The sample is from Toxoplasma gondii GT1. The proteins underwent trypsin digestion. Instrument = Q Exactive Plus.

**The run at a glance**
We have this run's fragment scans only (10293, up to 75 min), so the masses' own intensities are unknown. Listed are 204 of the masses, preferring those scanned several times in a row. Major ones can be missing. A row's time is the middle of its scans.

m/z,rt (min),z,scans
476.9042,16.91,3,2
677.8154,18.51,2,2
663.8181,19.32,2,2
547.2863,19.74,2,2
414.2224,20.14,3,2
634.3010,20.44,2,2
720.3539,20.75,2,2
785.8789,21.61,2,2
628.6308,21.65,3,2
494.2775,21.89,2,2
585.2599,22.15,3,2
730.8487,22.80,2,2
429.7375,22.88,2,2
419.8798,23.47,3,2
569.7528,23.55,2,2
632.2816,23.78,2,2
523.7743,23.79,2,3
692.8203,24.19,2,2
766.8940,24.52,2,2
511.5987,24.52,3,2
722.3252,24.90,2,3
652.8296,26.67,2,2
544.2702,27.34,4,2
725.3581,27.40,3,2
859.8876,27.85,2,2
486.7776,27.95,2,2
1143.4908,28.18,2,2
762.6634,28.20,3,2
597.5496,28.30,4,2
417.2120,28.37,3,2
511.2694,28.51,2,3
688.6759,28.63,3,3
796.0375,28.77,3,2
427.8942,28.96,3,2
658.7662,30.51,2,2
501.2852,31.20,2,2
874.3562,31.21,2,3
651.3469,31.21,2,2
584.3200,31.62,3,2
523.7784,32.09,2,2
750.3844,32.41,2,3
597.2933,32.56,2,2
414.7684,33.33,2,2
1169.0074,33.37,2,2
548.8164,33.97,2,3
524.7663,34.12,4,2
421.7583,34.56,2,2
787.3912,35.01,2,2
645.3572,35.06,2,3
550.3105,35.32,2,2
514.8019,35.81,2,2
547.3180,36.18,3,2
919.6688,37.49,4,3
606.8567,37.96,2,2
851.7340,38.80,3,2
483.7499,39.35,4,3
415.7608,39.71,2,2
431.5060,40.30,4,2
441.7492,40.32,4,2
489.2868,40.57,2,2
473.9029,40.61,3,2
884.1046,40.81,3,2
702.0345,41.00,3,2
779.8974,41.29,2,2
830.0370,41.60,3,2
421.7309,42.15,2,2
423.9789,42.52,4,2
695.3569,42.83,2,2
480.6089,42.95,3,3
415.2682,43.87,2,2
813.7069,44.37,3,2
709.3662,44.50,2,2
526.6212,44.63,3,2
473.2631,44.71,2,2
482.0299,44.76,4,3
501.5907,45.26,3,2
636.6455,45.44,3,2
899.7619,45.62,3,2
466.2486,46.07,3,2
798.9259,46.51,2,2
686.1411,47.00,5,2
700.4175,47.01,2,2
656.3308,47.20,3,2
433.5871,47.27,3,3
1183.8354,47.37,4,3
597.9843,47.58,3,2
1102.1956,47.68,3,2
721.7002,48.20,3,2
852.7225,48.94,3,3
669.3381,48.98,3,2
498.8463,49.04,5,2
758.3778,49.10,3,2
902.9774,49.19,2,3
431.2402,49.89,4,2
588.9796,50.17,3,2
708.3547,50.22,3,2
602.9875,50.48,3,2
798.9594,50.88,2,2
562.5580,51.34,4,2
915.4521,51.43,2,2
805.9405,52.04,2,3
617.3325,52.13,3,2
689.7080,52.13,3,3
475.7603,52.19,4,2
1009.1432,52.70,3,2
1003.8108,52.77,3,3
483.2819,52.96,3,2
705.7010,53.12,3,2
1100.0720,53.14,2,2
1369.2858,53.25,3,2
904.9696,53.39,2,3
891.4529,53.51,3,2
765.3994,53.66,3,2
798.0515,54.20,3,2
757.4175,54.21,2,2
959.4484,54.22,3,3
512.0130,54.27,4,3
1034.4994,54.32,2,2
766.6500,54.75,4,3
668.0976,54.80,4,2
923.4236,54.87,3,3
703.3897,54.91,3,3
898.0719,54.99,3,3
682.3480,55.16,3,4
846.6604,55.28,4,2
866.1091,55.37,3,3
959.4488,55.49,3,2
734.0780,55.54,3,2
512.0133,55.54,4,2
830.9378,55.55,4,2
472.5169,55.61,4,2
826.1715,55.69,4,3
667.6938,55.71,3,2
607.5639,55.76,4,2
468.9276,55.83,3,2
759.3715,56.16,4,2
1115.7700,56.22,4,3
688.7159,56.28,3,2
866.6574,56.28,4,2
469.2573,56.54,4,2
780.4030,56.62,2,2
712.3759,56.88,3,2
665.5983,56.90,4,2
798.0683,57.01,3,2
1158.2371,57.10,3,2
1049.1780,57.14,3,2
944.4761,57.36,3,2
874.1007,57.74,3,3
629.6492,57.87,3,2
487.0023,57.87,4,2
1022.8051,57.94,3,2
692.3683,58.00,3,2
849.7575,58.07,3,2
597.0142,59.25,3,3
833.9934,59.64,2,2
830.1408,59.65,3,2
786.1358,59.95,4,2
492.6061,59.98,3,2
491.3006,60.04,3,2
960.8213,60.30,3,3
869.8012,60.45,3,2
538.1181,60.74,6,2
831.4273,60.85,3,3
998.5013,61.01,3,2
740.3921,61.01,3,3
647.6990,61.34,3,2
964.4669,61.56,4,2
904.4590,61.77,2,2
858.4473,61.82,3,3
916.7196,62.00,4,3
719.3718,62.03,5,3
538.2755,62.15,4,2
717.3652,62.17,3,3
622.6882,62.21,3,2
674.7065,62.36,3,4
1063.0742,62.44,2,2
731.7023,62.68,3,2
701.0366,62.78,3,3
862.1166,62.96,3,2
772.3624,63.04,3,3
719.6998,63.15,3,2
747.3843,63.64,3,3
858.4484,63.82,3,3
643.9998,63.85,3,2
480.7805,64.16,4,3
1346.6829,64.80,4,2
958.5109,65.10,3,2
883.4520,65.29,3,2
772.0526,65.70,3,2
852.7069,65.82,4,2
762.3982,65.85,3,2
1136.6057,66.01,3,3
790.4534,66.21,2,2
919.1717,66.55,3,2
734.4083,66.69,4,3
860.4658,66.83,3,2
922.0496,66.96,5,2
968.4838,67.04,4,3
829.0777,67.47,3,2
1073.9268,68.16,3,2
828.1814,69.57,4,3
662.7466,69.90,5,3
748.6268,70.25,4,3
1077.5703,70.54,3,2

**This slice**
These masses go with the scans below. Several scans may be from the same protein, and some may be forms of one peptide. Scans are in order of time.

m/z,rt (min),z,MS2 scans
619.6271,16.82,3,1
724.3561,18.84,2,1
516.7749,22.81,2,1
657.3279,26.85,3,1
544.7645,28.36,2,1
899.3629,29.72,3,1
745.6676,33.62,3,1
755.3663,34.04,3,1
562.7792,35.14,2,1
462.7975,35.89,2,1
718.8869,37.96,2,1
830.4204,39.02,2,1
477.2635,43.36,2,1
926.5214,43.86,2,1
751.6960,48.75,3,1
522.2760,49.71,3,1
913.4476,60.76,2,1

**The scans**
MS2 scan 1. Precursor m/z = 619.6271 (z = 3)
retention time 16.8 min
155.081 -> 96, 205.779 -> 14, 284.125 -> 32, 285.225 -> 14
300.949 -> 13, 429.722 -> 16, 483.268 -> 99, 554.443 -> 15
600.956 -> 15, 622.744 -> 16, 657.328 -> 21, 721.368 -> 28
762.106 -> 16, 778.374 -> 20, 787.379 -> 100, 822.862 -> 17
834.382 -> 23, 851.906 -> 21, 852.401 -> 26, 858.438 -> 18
Peaks accounted for:
155.081 b2
284.125 b3
429.722 y8^2+
483.268 y5
657.328 y13-NH3^2+
721.368 y7
778.374 y16-H2O^2+
787.379 y16^2+
851.906 y17^2+
852.401 y17^2+ isotope
858.438 y8
Rank 1: GPEGGEQTTAAHTHPGPGR (0.90)

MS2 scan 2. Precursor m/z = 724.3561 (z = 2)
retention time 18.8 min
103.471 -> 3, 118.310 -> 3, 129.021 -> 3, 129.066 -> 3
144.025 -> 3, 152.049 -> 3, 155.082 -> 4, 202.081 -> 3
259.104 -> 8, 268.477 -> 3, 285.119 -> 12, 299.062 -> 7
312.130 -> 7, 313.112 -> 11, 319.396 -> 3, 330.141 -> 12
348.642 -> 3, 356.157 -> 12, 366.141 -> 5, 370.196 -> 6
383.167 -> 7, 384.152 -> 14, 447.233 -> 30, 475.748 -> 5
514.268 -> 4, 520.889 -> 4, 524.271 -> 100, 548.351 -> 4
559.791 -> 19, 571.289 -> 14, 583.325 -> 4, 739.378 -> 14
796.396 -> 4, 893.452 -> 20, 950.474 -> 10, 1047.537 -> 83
Peaks accounted for:
129.066 internal-GA
155.082 internal-PG
202.081 b2
259.104 b3
312.130 b4-H2O
313.112 b4-NH3
330.141 b4
370.196 y8^2+
383.167 b5-H2O
384.152 b5-NH3
447.233 y10^2+
475.748 y11^2+
514.268 y5
524.271 y12^2+
559.791 y13^2+
571.289 y6
739.378 y8
796.396 y9
893.452 y10
950.474 y11
1047.537 y12
Rank 1: SNGAAPGPGPAGPQGGR (0.99)

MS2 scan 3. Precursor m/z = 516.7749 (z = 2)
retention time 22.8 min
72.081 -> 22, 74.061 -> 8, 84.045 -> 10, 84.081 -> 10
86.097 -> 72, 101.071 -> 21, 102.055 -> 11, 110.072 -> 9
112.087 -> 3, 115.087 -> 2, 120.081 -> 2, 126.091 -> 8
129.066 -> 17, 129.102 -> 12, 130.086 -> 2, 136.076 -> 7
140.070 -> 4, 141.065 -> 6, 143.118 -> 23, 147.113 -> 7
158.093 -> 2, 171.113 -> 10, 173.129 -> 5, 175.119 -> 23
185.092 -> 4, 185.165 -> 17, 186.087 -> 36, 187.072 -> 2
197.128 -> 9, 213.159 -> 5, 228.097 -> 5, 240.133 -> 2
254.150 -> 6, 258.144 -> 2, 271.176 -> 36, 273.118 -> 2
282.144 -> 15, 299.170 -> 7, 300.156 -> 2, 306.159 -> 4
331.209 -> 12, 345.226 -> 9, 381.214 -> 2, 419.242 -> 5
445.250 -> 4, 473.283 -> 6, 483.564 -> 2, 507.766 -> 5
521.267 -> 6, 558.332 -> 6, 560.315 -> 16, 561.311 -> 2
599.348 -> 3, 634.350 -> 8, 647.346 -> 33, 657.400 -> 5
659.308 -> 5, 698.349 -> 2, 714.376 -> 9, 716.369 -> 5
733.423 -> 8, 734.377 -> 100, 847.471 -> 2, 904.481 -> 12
Peaks accounted for:
84.045 imm. Q-NH3
86.097 imm. L/I
101.071 a2
112.087 imm. R-NH3
129.066 b2
143.118 internal-GL-CO
158.093 a3
171.113 internal-GL
175.119 y1
186.087 b3
240.133 internal-GLS-H2O
258.144 internal-GLS
271.176 y2-NH3
273.118 internal-SQG
299.170 b4
345.226 y3
473.283 y4
507.766 p-H2O^2+
560.315 y5
647.346 y6
716.369 y7-H2O
734.377 y7
847.471 y8
904.481 y9
Rank 1: GAGLSSSQGLR (0.99)

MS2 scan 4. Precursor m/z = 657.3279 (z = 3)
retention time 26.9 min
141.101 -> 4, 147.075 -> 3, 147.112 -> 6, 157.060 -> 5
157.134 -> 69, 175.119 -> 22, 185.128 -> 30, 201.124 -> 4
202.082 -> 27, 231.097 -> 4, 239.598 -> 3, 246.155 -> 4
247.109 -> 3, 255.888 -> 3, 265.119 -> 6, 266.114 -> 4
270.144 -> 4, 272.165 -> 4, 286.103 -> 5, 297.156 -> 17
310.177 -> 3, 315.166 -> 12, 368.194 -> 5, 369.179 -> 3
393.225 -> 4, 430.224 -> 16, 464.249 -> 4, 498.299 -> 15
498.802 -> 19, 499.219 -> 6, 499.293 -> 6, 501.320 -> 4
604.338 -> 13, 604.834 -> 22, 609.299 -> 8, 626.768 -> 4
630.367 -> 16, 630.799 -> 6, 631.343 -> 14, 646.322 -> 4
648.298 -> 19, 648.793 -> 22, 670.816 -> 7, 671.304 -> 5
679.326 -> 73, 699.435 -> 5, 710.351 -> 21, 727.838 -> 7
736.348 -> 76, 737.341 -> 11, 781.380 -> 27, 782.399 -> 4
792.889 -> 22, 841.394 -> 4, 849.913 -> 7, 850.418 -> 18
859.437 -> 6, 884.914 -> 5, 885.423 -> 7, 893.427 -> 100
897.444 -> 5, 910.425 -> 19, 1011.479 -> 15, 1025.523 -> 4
Peaks accounted for:
157.134 a2
175.119 y1
185.128 b2
201.124 internal-IS
202.082 internal-SN
297.156 internal-PAQ
315.166 internal-ISN
368.194 b4-H2O
369.179 b4-NH3
430.224 y7^2+
499.293 b5
630.367 y5
630.799 y11^2+
670.816 y12-NH3^2+
679.326 y12^2+
727.838 y13-NH3^2+
736.348 y13^2+
792.889 y14^2+
841.394 y15-NH3^2+
849.913 y15^2+
859.437 y7
884.914 y16-NH3^2+
885.423 y16-NH3^2+ isotope
893.427 y16^2+
Rank 1: AISNINPAQSDNDEAVRR (0.99)

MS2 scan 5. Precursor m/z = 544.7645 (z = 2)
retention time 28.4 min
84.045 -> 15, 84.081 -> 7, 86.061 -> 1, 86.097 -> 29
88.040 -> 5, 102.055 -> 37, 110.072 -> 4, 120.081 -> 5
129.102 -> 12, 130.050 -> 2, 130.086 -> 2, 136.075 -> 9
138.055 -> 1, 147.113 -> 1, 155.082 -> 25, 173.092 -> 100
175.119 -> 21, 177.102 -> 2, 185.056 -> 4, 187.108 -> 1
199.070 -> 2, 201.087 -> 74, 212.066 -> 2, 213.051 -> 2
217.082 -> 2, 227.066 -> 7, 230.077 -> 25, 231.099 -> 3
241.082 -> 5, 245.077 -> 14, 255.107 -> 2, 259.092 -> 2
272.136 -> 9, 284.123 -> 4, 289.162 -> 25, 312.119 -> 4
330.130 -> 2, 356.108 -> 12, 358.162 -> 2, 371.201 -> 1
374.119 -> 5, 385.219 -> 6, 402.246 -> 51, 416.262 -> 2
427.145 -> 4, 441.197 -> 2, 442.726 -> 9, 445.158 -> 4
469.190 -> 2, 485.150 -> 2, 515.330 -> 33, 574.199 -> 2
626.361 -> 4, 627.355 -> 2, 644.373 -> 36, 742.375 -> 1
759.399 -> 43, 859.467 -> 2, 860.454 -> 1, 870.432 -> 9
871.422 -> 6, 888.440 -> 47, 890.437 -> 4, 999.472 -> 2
Peaks accounted for:
84.045 imm. E-H2O
86.097 imm. L/I
88.040 imm. D
102.055 imm. E
173.092 a2
175.119 y1
201.087 b2
217.082 internal-ED-CO
227.066 internal-ED-H2O
231.099 internal-EE-CO
241.082 internal-EE-H2O
245.077 internal-ED
259.092 internal-EE
312.119 b3-H2O
330.130 b3
356.108 internal-EED-H2O
371.201 y6-H2O^2+
374.119 internal-EED
427.145 b4-H2O
445.158 b4
515.330 y4
574.199 b5
626.361 y5-H2O
644.373 y5
742.375 y6-NH3
759.399 y6
870.432 y7-H2O
871.422 y7-NH3
888.440 y7
999.472 y8-H2O
Rank 1: AEEDEQVLR (0.75)

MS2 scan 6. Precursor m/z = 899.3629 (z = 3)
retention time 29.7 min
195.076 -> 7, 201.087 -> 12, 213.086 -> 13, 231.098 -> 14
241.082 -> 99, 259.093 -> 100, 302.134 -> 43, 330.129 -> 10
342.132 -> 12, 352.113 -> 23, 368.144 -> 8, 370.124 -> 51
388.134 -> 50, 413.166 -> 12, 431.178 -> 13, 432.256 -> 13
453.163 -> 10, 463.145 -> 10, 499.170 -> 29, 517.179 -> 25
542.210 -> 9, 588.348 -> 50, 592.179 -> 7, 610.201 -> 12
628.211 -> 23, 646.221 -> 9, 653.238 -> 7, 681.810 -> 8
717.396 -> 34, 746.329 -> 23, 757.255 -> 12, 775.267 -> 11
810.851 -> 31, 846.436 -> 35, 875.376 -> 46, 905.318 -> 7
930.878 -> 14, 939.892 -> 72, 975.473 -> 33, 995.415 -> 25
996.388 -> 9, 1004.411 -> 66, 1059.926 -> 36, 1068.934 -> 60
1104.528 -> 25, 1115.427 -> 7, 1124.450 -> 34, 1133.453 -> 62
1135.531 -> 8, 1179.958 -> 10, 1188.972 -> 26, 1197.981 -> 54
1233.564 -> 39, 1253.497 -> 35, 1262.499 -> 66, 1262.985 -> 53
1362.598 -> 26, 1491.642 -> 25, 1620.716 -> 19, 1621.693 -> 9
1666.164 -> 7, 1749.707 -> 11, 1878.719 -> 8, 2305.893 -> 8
Peaks accounted for:
201.087 internal-AE
231.098 internal-EE-CO
241.082 internal-EE-H2O
259.093 internal-EE
302.134 b3
330.129 internal-AEE
370.124 internal-EEE-H2O
388.134 internal-EEE
413.166 b4-H2O
431.178 b4
432.256 y3
517.179 internal-EEEE
542.210 b5-H2O
588.348 y5
681.810 y11^2+
717.396 y6
746.329 y12^2+
810.851 y13^2+
846.436 y7
875.376 y14^2+
930.878 y15-H2O^2+
939.892 y15^2+
975.473 y8
995.415 y16-H2O^2+
1004.411 y16^2+
1059.926 y17-H2O^2+
1068.934 y17^2+
1104.528 y9
1124.450 y18-H2O^2+
1133.453 y18^2+
1188.972 y19-H2O^2+
1197.981 y19^2+
1233.564 y10
1253.497 y20-H2O^2+
1262.499 y20^2+
1362.598 y11
1491.642 y12
1620.716 y13
1749.707 y14
Rank 1: TAEEEEEEEEEEEEEEEGVREK (0.99)

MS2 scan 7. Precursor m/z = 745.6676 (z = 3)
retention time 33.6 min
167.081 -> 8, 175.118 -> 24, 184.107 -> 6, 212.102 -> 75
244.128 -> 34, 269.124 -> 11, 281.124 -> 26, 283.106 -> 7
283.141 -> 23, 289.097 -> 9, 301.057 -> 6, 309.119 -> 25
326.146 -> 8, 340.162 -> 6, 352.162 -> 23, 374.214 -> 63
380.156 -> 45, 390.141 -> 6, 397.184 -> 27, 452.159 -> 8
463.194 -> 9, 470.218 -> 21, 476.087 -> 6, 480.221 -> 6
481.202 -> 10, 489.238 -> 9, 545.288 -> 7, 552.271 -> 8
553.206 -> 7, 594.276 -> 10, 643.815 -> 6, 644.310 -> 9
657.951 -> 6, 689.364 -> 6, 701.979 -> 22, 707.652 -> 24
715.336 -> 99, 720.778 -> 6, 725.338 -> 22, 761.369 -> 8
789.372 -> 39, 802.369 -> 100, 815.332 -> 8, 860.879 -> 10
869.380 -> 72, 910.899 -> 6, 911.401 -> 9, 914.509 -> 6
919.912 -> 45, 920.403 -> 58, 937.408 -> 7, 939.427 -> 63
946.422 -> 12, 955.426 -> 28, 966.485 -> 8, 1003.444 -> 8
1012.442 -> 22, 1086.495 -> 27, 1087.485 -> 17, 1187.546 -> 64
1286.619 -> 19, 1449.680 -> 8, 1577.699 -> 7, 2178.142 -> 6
Peaks accounted for:
175.118 y1
184.107 a3
212.102 b3
269.124 internal-GPN
283.141 internal-PNA
289.097 internal-C(cam)GA
309.119 b4-NH3
326.146 b4
340.162 internal-GPNA
374.214 y3
380.156 b5-NH3
390.141 internal-ATC(cam)G
397.184 b5
452.159 internal-C(cam)GAY
470.218 y8^2+
480.221 b6-H2O
481.202 b6-NH3
489.238 y4
594.276 y10^2+
643.815 y11^2+
707.652 y19^3+
715.336 y6
725.338 y12^2+
789.372 y14^2+
802.369 y7
860.879 y15-NH3^2+
869.380 y15^2+
910.899 y16-H2O^2+
911.401 y16-NH3^2+
919.912 y16^2+
939.427 y8
946.422 y17-H2O^2+
955.426 y17^2+
1003.444 y18-H2O^2+
1012.442 y18^2+
1086.495 y9
1187.546 y10
1286.619 y11
1449.680 y12
Rank 1: GGPNATC(cam)GAYVTFHSPEDAQR (0.99)

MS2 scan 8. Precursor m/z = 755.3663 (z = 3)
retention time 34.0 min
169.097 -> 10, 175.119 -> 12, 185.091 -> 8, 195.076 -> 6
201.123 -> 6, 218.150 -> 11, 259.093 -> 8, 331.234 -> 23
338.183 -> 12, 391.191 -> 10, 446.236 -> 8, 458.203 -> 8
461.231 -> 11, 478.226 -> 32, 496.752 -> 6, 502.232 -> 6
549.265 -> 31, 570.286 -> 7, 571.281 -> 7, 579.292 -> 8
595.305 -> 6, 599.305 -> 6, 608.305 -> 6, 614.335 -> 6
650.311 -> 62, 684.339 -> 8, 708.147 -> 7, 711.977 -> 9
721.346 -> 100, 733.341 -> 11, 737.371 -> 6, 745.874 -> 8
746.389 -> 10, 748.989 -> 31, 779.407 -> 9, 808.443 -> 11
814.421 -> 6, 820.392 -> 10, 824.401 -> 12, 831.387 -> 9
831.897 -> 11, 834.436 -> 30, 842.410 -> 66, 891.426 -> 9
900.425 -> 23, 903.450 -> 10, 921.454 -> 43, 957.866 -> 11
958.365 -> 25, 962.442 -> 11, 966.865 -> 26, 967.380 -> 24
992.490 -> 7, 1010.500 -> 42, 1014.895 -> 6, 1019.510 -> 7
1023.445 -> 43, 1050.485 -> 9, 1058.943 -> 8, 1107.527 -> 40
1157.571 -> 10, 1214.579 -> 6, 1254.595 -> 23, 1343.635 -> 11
Peaks accounted for:
169.097 internal-PA
175.119 y1
185.091 internal-SP
201.123 internal-SL
391.191 y3
461.231 y9^2+
478.226 y4
496.752 b11-H2O^2+
502.232 internal-PAFGE
549.265 y5
570.286 b12-H2O^2+
579.292 b12^2+
650.311 y6
684.339 b7
721.346 y7
737.371 b8-H2O
814.421 a9
824.401 b9-H2O
834.436 y8
842.410 b9
891.426 y19^2+
903.450 y9-H2O
921.454 y9
992.490 b11-H2O
1010.500 b11
1107.527 y11
1157.571 b12
1214.579 b13
1254.595 y12
1343.635 b14
Rank 1: RQPTGSGASPAFGESLATASSER (0.99)

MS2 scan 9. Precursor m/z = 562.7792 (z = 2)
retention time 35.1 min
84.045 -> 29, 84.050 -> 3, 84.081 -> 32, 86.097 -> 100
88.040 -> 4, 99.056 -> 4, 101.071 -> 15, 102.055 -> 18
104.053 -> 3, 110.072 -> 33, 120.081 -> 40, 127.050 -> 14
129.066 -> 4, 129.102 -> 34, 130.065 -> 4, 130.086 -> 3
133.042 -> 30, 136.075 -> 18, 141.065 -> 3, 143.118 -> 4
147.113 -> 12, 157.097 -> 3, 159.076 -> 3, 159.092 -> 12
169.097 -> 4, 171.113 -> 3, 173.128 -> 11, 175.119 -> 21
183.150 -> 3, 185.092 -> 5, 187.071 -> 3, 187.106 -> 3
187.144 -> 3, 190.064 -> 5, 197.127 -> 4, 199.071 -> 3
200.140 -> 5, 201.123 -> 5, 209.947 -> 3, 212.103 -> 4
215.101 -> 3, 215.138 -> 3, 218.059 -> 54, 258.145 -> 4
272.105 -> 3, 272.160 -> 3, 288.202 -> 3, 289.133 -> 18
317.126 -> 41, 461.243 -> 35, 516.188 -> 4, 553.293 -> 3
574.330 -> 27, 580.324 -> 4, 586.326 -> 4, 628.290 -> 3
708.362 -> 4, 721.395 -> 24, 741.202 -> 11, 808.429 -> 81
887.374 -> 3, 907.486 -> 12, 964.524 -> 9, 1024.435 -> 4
Peaks accounted for:
84.045 imm. Q-NH3
86.097 imm. L/I
101.071 imm. Q
120.081 imm. F
129.102 internal-GV-CO
133.042 a1
141.065 internal-GT-H2O
143.118 internal-LG-CO
157.097 internal-GV
159.076 internal-GT
169.097 internal-VS-H2O
171.113 internal-LG
175.119 y1
187.106 internal-VS
190.064 a2
218.059 b2
272.160 internal-LGT
289.133 a3
317.126 b3
461.243 y4
574.330 y5
721.395 y6
808.429 y7
907.486 y8
964.524 y9
Rank 1: C(cam)GVSFLGTQR (0.99)

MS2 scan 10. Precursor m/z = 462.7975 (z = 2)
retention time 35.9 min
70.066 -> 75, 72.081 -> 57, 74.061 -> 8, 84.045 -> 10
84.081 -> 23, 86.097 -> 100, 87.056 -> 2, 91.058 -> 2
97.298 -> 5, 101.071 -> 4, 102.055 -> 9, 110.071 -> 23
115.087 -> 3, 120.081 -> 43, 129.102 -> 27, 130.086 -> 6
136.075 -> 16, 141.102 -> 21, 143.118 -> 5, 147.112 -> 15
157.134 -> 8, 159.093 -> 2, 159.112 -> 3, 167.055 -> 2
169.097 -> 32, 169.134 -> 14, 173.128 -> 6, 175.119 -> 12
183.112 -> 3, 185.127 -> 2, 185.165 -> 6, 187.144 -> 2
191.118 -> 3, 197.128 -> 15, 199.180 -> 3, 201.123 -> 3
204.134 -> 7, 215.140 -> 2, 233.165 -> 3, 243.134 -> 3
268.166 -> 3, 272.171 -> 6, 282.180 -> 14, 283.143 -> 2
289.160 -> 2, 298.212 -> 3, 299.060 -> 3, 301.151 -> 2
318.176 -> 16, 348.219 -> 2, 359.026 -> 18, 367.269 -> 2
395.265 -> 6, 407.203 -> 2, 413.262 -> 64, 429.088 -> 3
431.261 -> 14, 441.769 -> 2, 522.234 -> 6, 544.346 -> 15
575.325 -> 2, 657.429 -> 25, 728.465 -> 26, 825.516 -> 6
Peaks accounted for:
70.066 imm. P
72.081 imm. V
84.081 imm. K-NH3
86.097 imm. L/I
87.056 imm. N
129.102 y1-H2O
130.086 y1-NH3
141.102 internal-PA-CO
147.112 y1
157.134 internal-AL-CO
169.097 internal-PA
169.134 a2
185.127 internal-AL
197.128 b2
204.134 y2
268.166 b3
282.180 internal-PAL
298.212 internal-ALL
301.151 y3-NH3
318.176 y3
395.265 internal-PALL
413.262 y8^2+
431.261 y4
544.346 y5
657.429 y6
728.465 y7
825.516 y8
Rank 1: VPALLINGK (0.99)

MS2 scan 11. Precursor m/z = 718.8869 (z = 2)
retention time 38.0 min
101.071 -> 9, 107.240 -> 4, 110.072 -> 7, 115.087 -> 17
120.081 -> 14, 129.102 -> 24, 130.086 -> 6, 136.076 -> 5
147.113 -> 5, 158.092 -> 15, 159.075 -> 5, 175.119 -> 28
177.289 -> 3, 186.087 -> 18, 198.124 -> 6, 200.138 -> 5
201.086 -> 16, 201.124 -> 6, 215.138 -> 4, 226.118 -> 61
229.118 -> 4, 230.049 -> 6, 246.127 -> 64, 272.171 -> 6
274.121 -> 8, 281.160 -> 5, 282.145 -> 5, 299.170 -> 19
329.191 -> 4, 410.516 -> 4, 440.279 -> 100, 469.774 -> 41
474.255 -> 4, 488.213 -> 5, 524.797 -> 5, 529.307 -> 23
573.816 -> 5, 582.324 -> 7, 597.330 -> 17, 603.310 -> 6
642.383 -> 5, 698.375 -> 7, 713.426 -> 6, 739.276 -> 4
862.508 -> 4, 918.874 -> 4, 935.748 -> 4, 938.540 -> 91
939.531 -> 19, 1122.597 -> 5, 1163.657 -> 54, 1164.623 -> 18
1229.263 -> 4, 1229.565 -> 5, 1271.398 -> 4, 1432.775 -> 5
Peaks accounted for:
101.071 imm. Q
158.092 y1-NH3
175.119 y1
198.124 internal-PQ-CO
201.124 internal-SL
226.118 internal-PQ
246.127 a2
274.121 b2
469.774 y9^2+
524.797 y10-H2O^2+
529.307 y5
573.816 y11-NH3^2+
582.324 y11^2+
642.383 y6
713.426 y7
938.540 y9
1163.657 y11
Rank 1: C(cam)IPQPQALPGSLR (0.99)

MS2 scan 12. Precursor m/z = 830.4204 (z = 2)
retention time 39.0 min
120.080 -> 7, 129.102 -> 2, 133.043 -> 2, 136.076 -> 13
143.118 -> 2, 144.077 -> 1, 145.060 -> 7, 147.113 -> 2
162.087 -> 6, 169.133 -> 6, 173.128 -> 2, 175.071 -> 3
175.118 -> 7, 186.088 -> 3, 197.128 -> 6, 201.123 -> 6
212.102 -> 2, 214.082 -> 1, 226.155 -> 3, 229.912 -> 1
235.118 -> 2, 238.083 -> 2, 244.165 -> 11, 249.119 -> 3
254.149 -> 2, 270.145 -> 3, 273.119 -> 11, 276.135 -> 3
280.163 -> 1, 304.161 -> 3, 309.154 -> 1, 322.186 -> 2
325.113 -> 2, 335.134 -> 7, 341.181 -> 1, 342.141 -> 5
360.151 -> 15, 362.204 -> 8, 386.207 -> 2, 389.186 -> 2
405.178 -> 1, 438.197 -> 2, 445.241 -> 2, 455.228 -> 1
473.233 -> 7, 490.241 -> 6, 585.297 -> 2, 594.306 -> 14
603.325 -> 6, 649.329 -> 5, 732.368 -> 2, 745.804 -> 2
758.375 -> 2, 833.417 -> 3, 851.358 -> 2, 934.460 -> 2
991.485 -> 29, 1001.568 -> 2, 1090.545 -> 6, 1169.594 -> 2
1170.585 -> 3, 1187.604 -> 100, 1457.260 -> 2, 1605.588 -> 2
Peaks accounted for:
145.060 internal-SG
169.133 internal-PV-CO
173.128 a2
175.071 internal-SS
175.118 y1
186.088 internal-GQ
197.128 internal-PV
201.123 b2
254.149 internal-PVG
270.145 b3-H2O
273.119 internal-SGQ
304.161 y2
360.151 internal-SSGQ
445.241 a5
455.228 b5-H2O
473.233 b5
490.241 y3
585.297 y10-H2O^2+
594.306 y10^2+
603.325 y4
649.329 y11-H2O^2+
732.368 y5
833.417 y6
934.460 y7
991.485 y8
1090.545 y9
1169.594 y10-H2O
1170.585 b12
1187.604 y10
Rank 1: ISSGQPVGTTELWER (0.99)

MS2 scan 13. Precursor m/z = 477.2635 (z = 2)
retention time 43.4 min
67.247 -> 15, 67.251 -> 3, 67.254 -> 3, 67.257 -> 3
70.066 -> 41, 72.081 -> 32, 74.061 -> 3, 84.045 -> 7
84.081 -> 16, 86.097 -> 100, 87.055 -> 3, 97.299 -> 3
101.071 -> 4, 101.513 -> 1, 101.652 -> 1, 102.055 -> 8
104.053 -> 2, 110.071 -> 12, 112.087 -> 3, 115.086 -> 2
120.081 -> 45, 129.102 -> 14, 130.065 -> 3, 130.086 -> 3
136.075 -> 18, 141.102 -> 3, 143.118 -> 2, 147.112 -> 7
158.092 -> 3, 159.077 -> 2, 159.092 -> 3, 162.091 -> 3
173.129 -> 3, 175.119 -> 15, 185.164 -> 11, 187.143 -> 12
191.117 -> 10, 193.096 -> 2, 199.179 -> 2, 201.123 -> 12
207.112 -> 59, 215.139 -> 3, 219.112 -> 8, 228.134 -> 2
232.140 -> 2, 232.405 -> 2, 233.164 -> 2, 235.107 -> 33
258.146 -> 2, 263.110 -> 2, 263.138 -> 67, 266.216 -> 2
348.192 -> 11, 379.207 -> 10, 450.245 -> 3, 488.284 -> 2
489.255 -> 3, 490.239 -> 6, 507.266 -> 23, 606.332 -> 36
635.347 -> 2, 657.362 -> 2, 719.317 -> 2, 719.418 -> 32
Peaks accounted for:
72.081 imm. V
84.045 imm. Q-NH3
86.097 imm. L/I
101.071 imm. Q
112.087 imm. R-NH3
120.081 imm. F
158.092 y1-NH3
175.119 y1
207.112 a2
228.134 internal-VQ
232.140 y2
235.107 b2
348.192 b3
379.207 y3
488.284 internal-FLVQ
489.255 y4-H2O
490.239 y4-NH3
507.266 y4
606.332 y5
719.418 y6
Rank 1: SFLVQFGR (0.99)

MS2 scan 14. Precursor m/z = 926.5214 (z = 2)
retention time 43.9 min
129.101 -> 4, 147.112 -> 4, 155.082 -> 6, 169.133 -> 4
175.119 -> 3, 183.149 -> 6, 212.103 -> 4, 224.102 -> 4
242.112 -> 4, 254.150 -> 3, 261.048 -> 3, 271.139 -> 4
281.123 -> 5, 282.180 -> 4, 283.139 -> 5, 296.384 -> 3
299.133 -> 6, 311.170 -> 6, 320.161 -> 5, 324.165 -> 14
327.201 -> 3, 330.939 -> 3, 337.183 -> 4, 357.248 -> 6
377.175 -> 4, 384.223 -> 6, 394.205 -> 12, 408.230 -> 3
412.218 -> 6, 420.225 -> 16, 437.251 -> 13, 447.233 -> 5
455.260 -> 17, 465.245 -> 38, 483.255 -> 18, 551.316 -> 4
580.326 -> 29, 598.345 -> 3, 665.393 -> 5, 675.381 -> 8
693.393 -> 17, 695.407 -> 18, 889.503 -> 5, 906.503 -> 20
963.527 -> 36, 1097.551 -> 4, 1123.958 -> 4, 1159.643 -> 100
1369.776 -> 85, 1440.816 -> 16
Peaks accounted for:
129.101 y1-H2O
147.112 y1
155.082 b2
212.103 b3
224.102 internal-PGS-H2O
242.112 internal-PGS
254.150 internal-PVG
271.139 a4
281.123 b4-H2O
282.180 internal-LAP
299.133 b4
311.170 internal-VGPG
357.248 y3
384.223 a5
394.205 b5-H2O
412.218 b5
455.260 a6
465.245 b6-H2O
483.255 b6
580.326 y13^2+
665.393 a8
675.381 b8-H2O
693.393 b8
695.407 y7
889.503 b10
906.503 y10
963.527 y11
1159.643 y13
1369.776 y15
1440.816 y16
Rank 1: GPGSLAPIPVGPGGPPGSPLK (0.99)

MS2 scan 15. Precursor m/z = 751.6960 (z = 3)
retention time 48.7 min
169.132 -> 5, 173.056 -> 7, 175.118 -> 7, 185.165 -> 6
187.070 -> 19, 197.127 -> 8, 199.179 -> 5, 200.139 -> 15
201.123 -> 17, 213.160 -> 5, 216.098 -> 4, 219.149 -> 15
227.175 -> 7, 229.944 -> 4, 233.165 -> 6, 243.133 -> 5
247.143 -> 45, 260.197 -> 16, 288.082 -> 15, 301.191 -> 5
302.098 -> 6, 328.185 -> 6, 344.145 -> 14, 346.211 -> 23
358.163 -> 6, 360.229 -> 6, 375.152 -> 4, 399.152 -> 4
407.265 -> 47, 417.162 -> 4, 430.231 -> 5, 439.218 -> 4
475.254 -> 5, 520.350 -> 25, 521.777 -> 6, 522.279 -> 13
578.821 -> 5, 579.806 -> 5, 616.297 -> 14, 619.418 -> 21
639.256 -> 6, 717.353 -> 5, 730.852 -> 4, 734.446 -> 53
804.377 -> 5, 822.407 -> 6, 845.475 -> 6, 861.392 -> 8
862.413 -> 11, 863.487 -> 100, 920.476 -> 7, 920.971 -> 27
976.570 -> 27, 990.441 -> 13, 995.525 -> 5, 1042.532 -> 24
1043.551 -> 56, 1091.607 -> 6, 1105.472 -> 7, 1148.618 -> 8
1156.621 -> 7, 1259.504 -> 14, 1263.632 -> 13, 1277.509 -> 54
Peaks accounted for:
173.056 internal-DG
185.165 internal-VL-CO
187.070 internal-EG
200.139 b2
213.160 internal-VL
243.133 internal-IE
260.197 y2
288.082 internal-DGD
301.191 b3
302.098 internal-GED
328.185 internal-DVL
344.145 internal-EDV
358.163 internal-DIE
360.229 internal-VLF
375.152 internal-GETS
407.265 y3
417.162 internal-TEGE
430.231 b4
475.254 internal-DVLF
520.350 y4
616.297 b6
619.418 y5
639.256 b13^2+
717.353 b7
734.446 y6
804.377 b8
845.475 y7-H2O
861.392 b9
863.487 y7
976.570 y8
990.441 b10
1091.607 y9
1105.472 b11
1148.618 y10
1259.504 b13-H2O
1263.632 y11
1277.509 b13
Rank 1: AKTEGETSGEDGDIEDVLFLK (0.99)

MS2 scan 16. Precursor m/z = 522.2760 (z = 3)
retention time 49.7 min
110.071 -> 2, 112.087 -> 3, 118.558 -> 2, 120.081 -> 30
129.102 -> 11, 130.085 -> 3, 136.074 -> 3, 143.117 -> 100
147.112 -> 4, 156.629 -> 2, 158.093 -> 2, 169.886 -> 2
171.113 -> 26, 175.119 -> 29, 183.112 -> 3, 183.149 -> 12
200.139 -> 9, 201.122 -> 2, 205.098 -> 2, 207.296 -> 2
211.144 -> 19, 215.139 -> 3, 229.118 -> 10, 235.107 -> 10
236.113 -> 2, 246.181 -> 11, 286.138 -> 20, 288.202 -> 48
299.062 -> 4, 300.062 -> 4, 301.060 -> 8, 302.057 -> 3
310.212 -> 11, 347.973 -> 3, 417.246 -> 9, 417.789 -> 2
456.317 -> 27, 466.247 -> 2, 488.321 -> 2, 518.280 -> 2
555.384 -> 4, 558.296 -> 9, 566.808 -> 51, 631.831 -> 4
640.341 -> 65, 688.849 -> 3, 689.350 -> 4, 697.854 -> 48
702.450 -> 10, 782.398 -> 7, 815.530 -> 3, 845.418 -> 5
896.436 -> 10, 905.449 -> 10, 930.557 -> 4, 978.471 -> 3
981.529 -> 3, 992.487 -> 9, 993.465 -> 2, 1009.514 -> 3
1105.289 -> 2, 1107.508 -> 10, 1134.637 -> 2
Peaks accounted for:
112.087 imm. R-NH3
120.081 imm. F
143.117 a2
158.093 y1-NH3
171.113 b2
175.119 y1
183.112 internal-LS-H2O
183.149 internal-PL-CO
201.122 internal-LS
211.144 internal-PL
229.118 internal-LD
235.107 internal-SF
286.138 b3
288.202 y2
417.246 y3
518.280 y8^2+
558.296 y9-NH3^2+
566.808 y9^2+
631.831 y10-NH3^2+
640.341 y10^2+
688.849 y11-H2O^2+
689.350 y11-H2O^2+ isotope
697.854 y11^2+
905.449 y7-NH3
Rank 1: GLDFPLSFRDEIR (0.99)

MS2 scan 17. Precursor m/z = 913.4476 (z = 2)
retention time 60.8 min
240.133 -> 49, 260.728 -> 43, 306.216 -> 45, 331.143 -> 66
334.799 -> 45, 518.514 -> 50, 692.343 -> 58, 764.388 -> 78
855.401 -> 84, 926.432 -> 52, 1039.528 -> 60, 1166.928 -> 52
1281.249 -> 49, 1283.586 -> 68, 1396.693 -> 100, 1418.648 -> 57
Peaks accounted for:
331.143 b3
692.343 y6
855.401 y7
926.432 y8
1039.528 y9
1283.586 y11
1396.693 y12
Rank 1: LGC(cam)VLEDLAYLSEMGR (0.90)

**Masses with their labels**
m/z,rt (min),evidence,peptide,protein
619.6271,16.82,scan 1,GPEGGEQTTAAHTHPGPGR,RNA recognition motif-containing protein (S7UGW5)
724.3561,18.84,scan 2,SNGAAPGPGPAGPQGGR,RNA recognition motif-containing protein (S7UGW5)
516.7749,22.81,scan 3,GAGLSSSQGLR,RNA recognition motif-containing protein (S7UGW5)
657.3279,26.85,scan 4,AISNINPAQSDNDEAVRR,Uncharacterized protein (S7UK74)
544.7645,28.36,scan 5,AEEDEQVLR (uncertain),-
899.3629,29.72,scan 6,TAEEEEEEEEEEEEEEEGVREK,PSP protein (S7UMG6)
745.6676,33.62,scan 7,GGPNATC(cam)GAYVTFHSPEDAQR,RNA recognition motif-containing protein (S7UGW5)
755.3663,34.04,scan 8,RQPTGSGASPAFGESLATASSER,RNA recognition motif-containing protein (S7UGW5)
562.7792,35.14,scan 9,C(cam)GVSFLGTQR,Uncharacterized protein (S7UK74)
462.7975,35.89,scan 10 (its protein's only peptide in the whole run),VPALLINGK,Transmembrane protein (S7V3A4) (rests on one peptide)
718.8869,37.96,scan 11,C(cam)IPQPQALPGSLR,Uncharacterized protein (S7UK74)
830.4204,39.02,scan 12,ISSGQPVGTTELWER,Uncharacterized protein (S7UK74)
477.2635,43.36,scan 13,SFLVQFGR,Uncharacterized protein (S7UK74)
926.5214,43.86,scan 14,GPGSLAPIPVGPGGPPGSPLK,RNA recognition motif-containing protein (S7UGW5)
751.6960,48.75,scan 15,AKTEGETSGEDGDIEDVLFLK,Inhibitor of cysteine protease 2 (A0A125YVP4)
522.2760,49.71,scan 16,GLDFPLSFRDEIR,Inhibitor of cysteine protease 2 (A0A125YVP4)
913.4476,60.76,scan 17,LGC(cam)VLEDLAYLSEMGR,Uncharacterized protein (S7UK74)

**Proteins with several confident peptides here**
- Scans 1, 2, 3, 7, 8 and 14: 6 peptides of RNA recognition motif-containing protein (TGGT1_265250, S7UGW5). These scans cover residues 281-301, 315-325, 414-430, 567-589, 677-695 and 915-935 of its 1564 residues.
- Scans 4, 9, 11, 12, 13 and 17: 6 peptides of Uncharacterized protein (TGGT1_222100, S7UK74). These scans cover residues 56-63, 180-192, 513-528, 613-630, 723-732 and 989-1003 of its 1140 residues.
- Scans 15 and 16: 2 peptides of Inhibitor of cysteine protease 2 (TGGT1_272660, A0A125YVP4). These scans cover residues 120-132 and 160-180 of its 258 residues.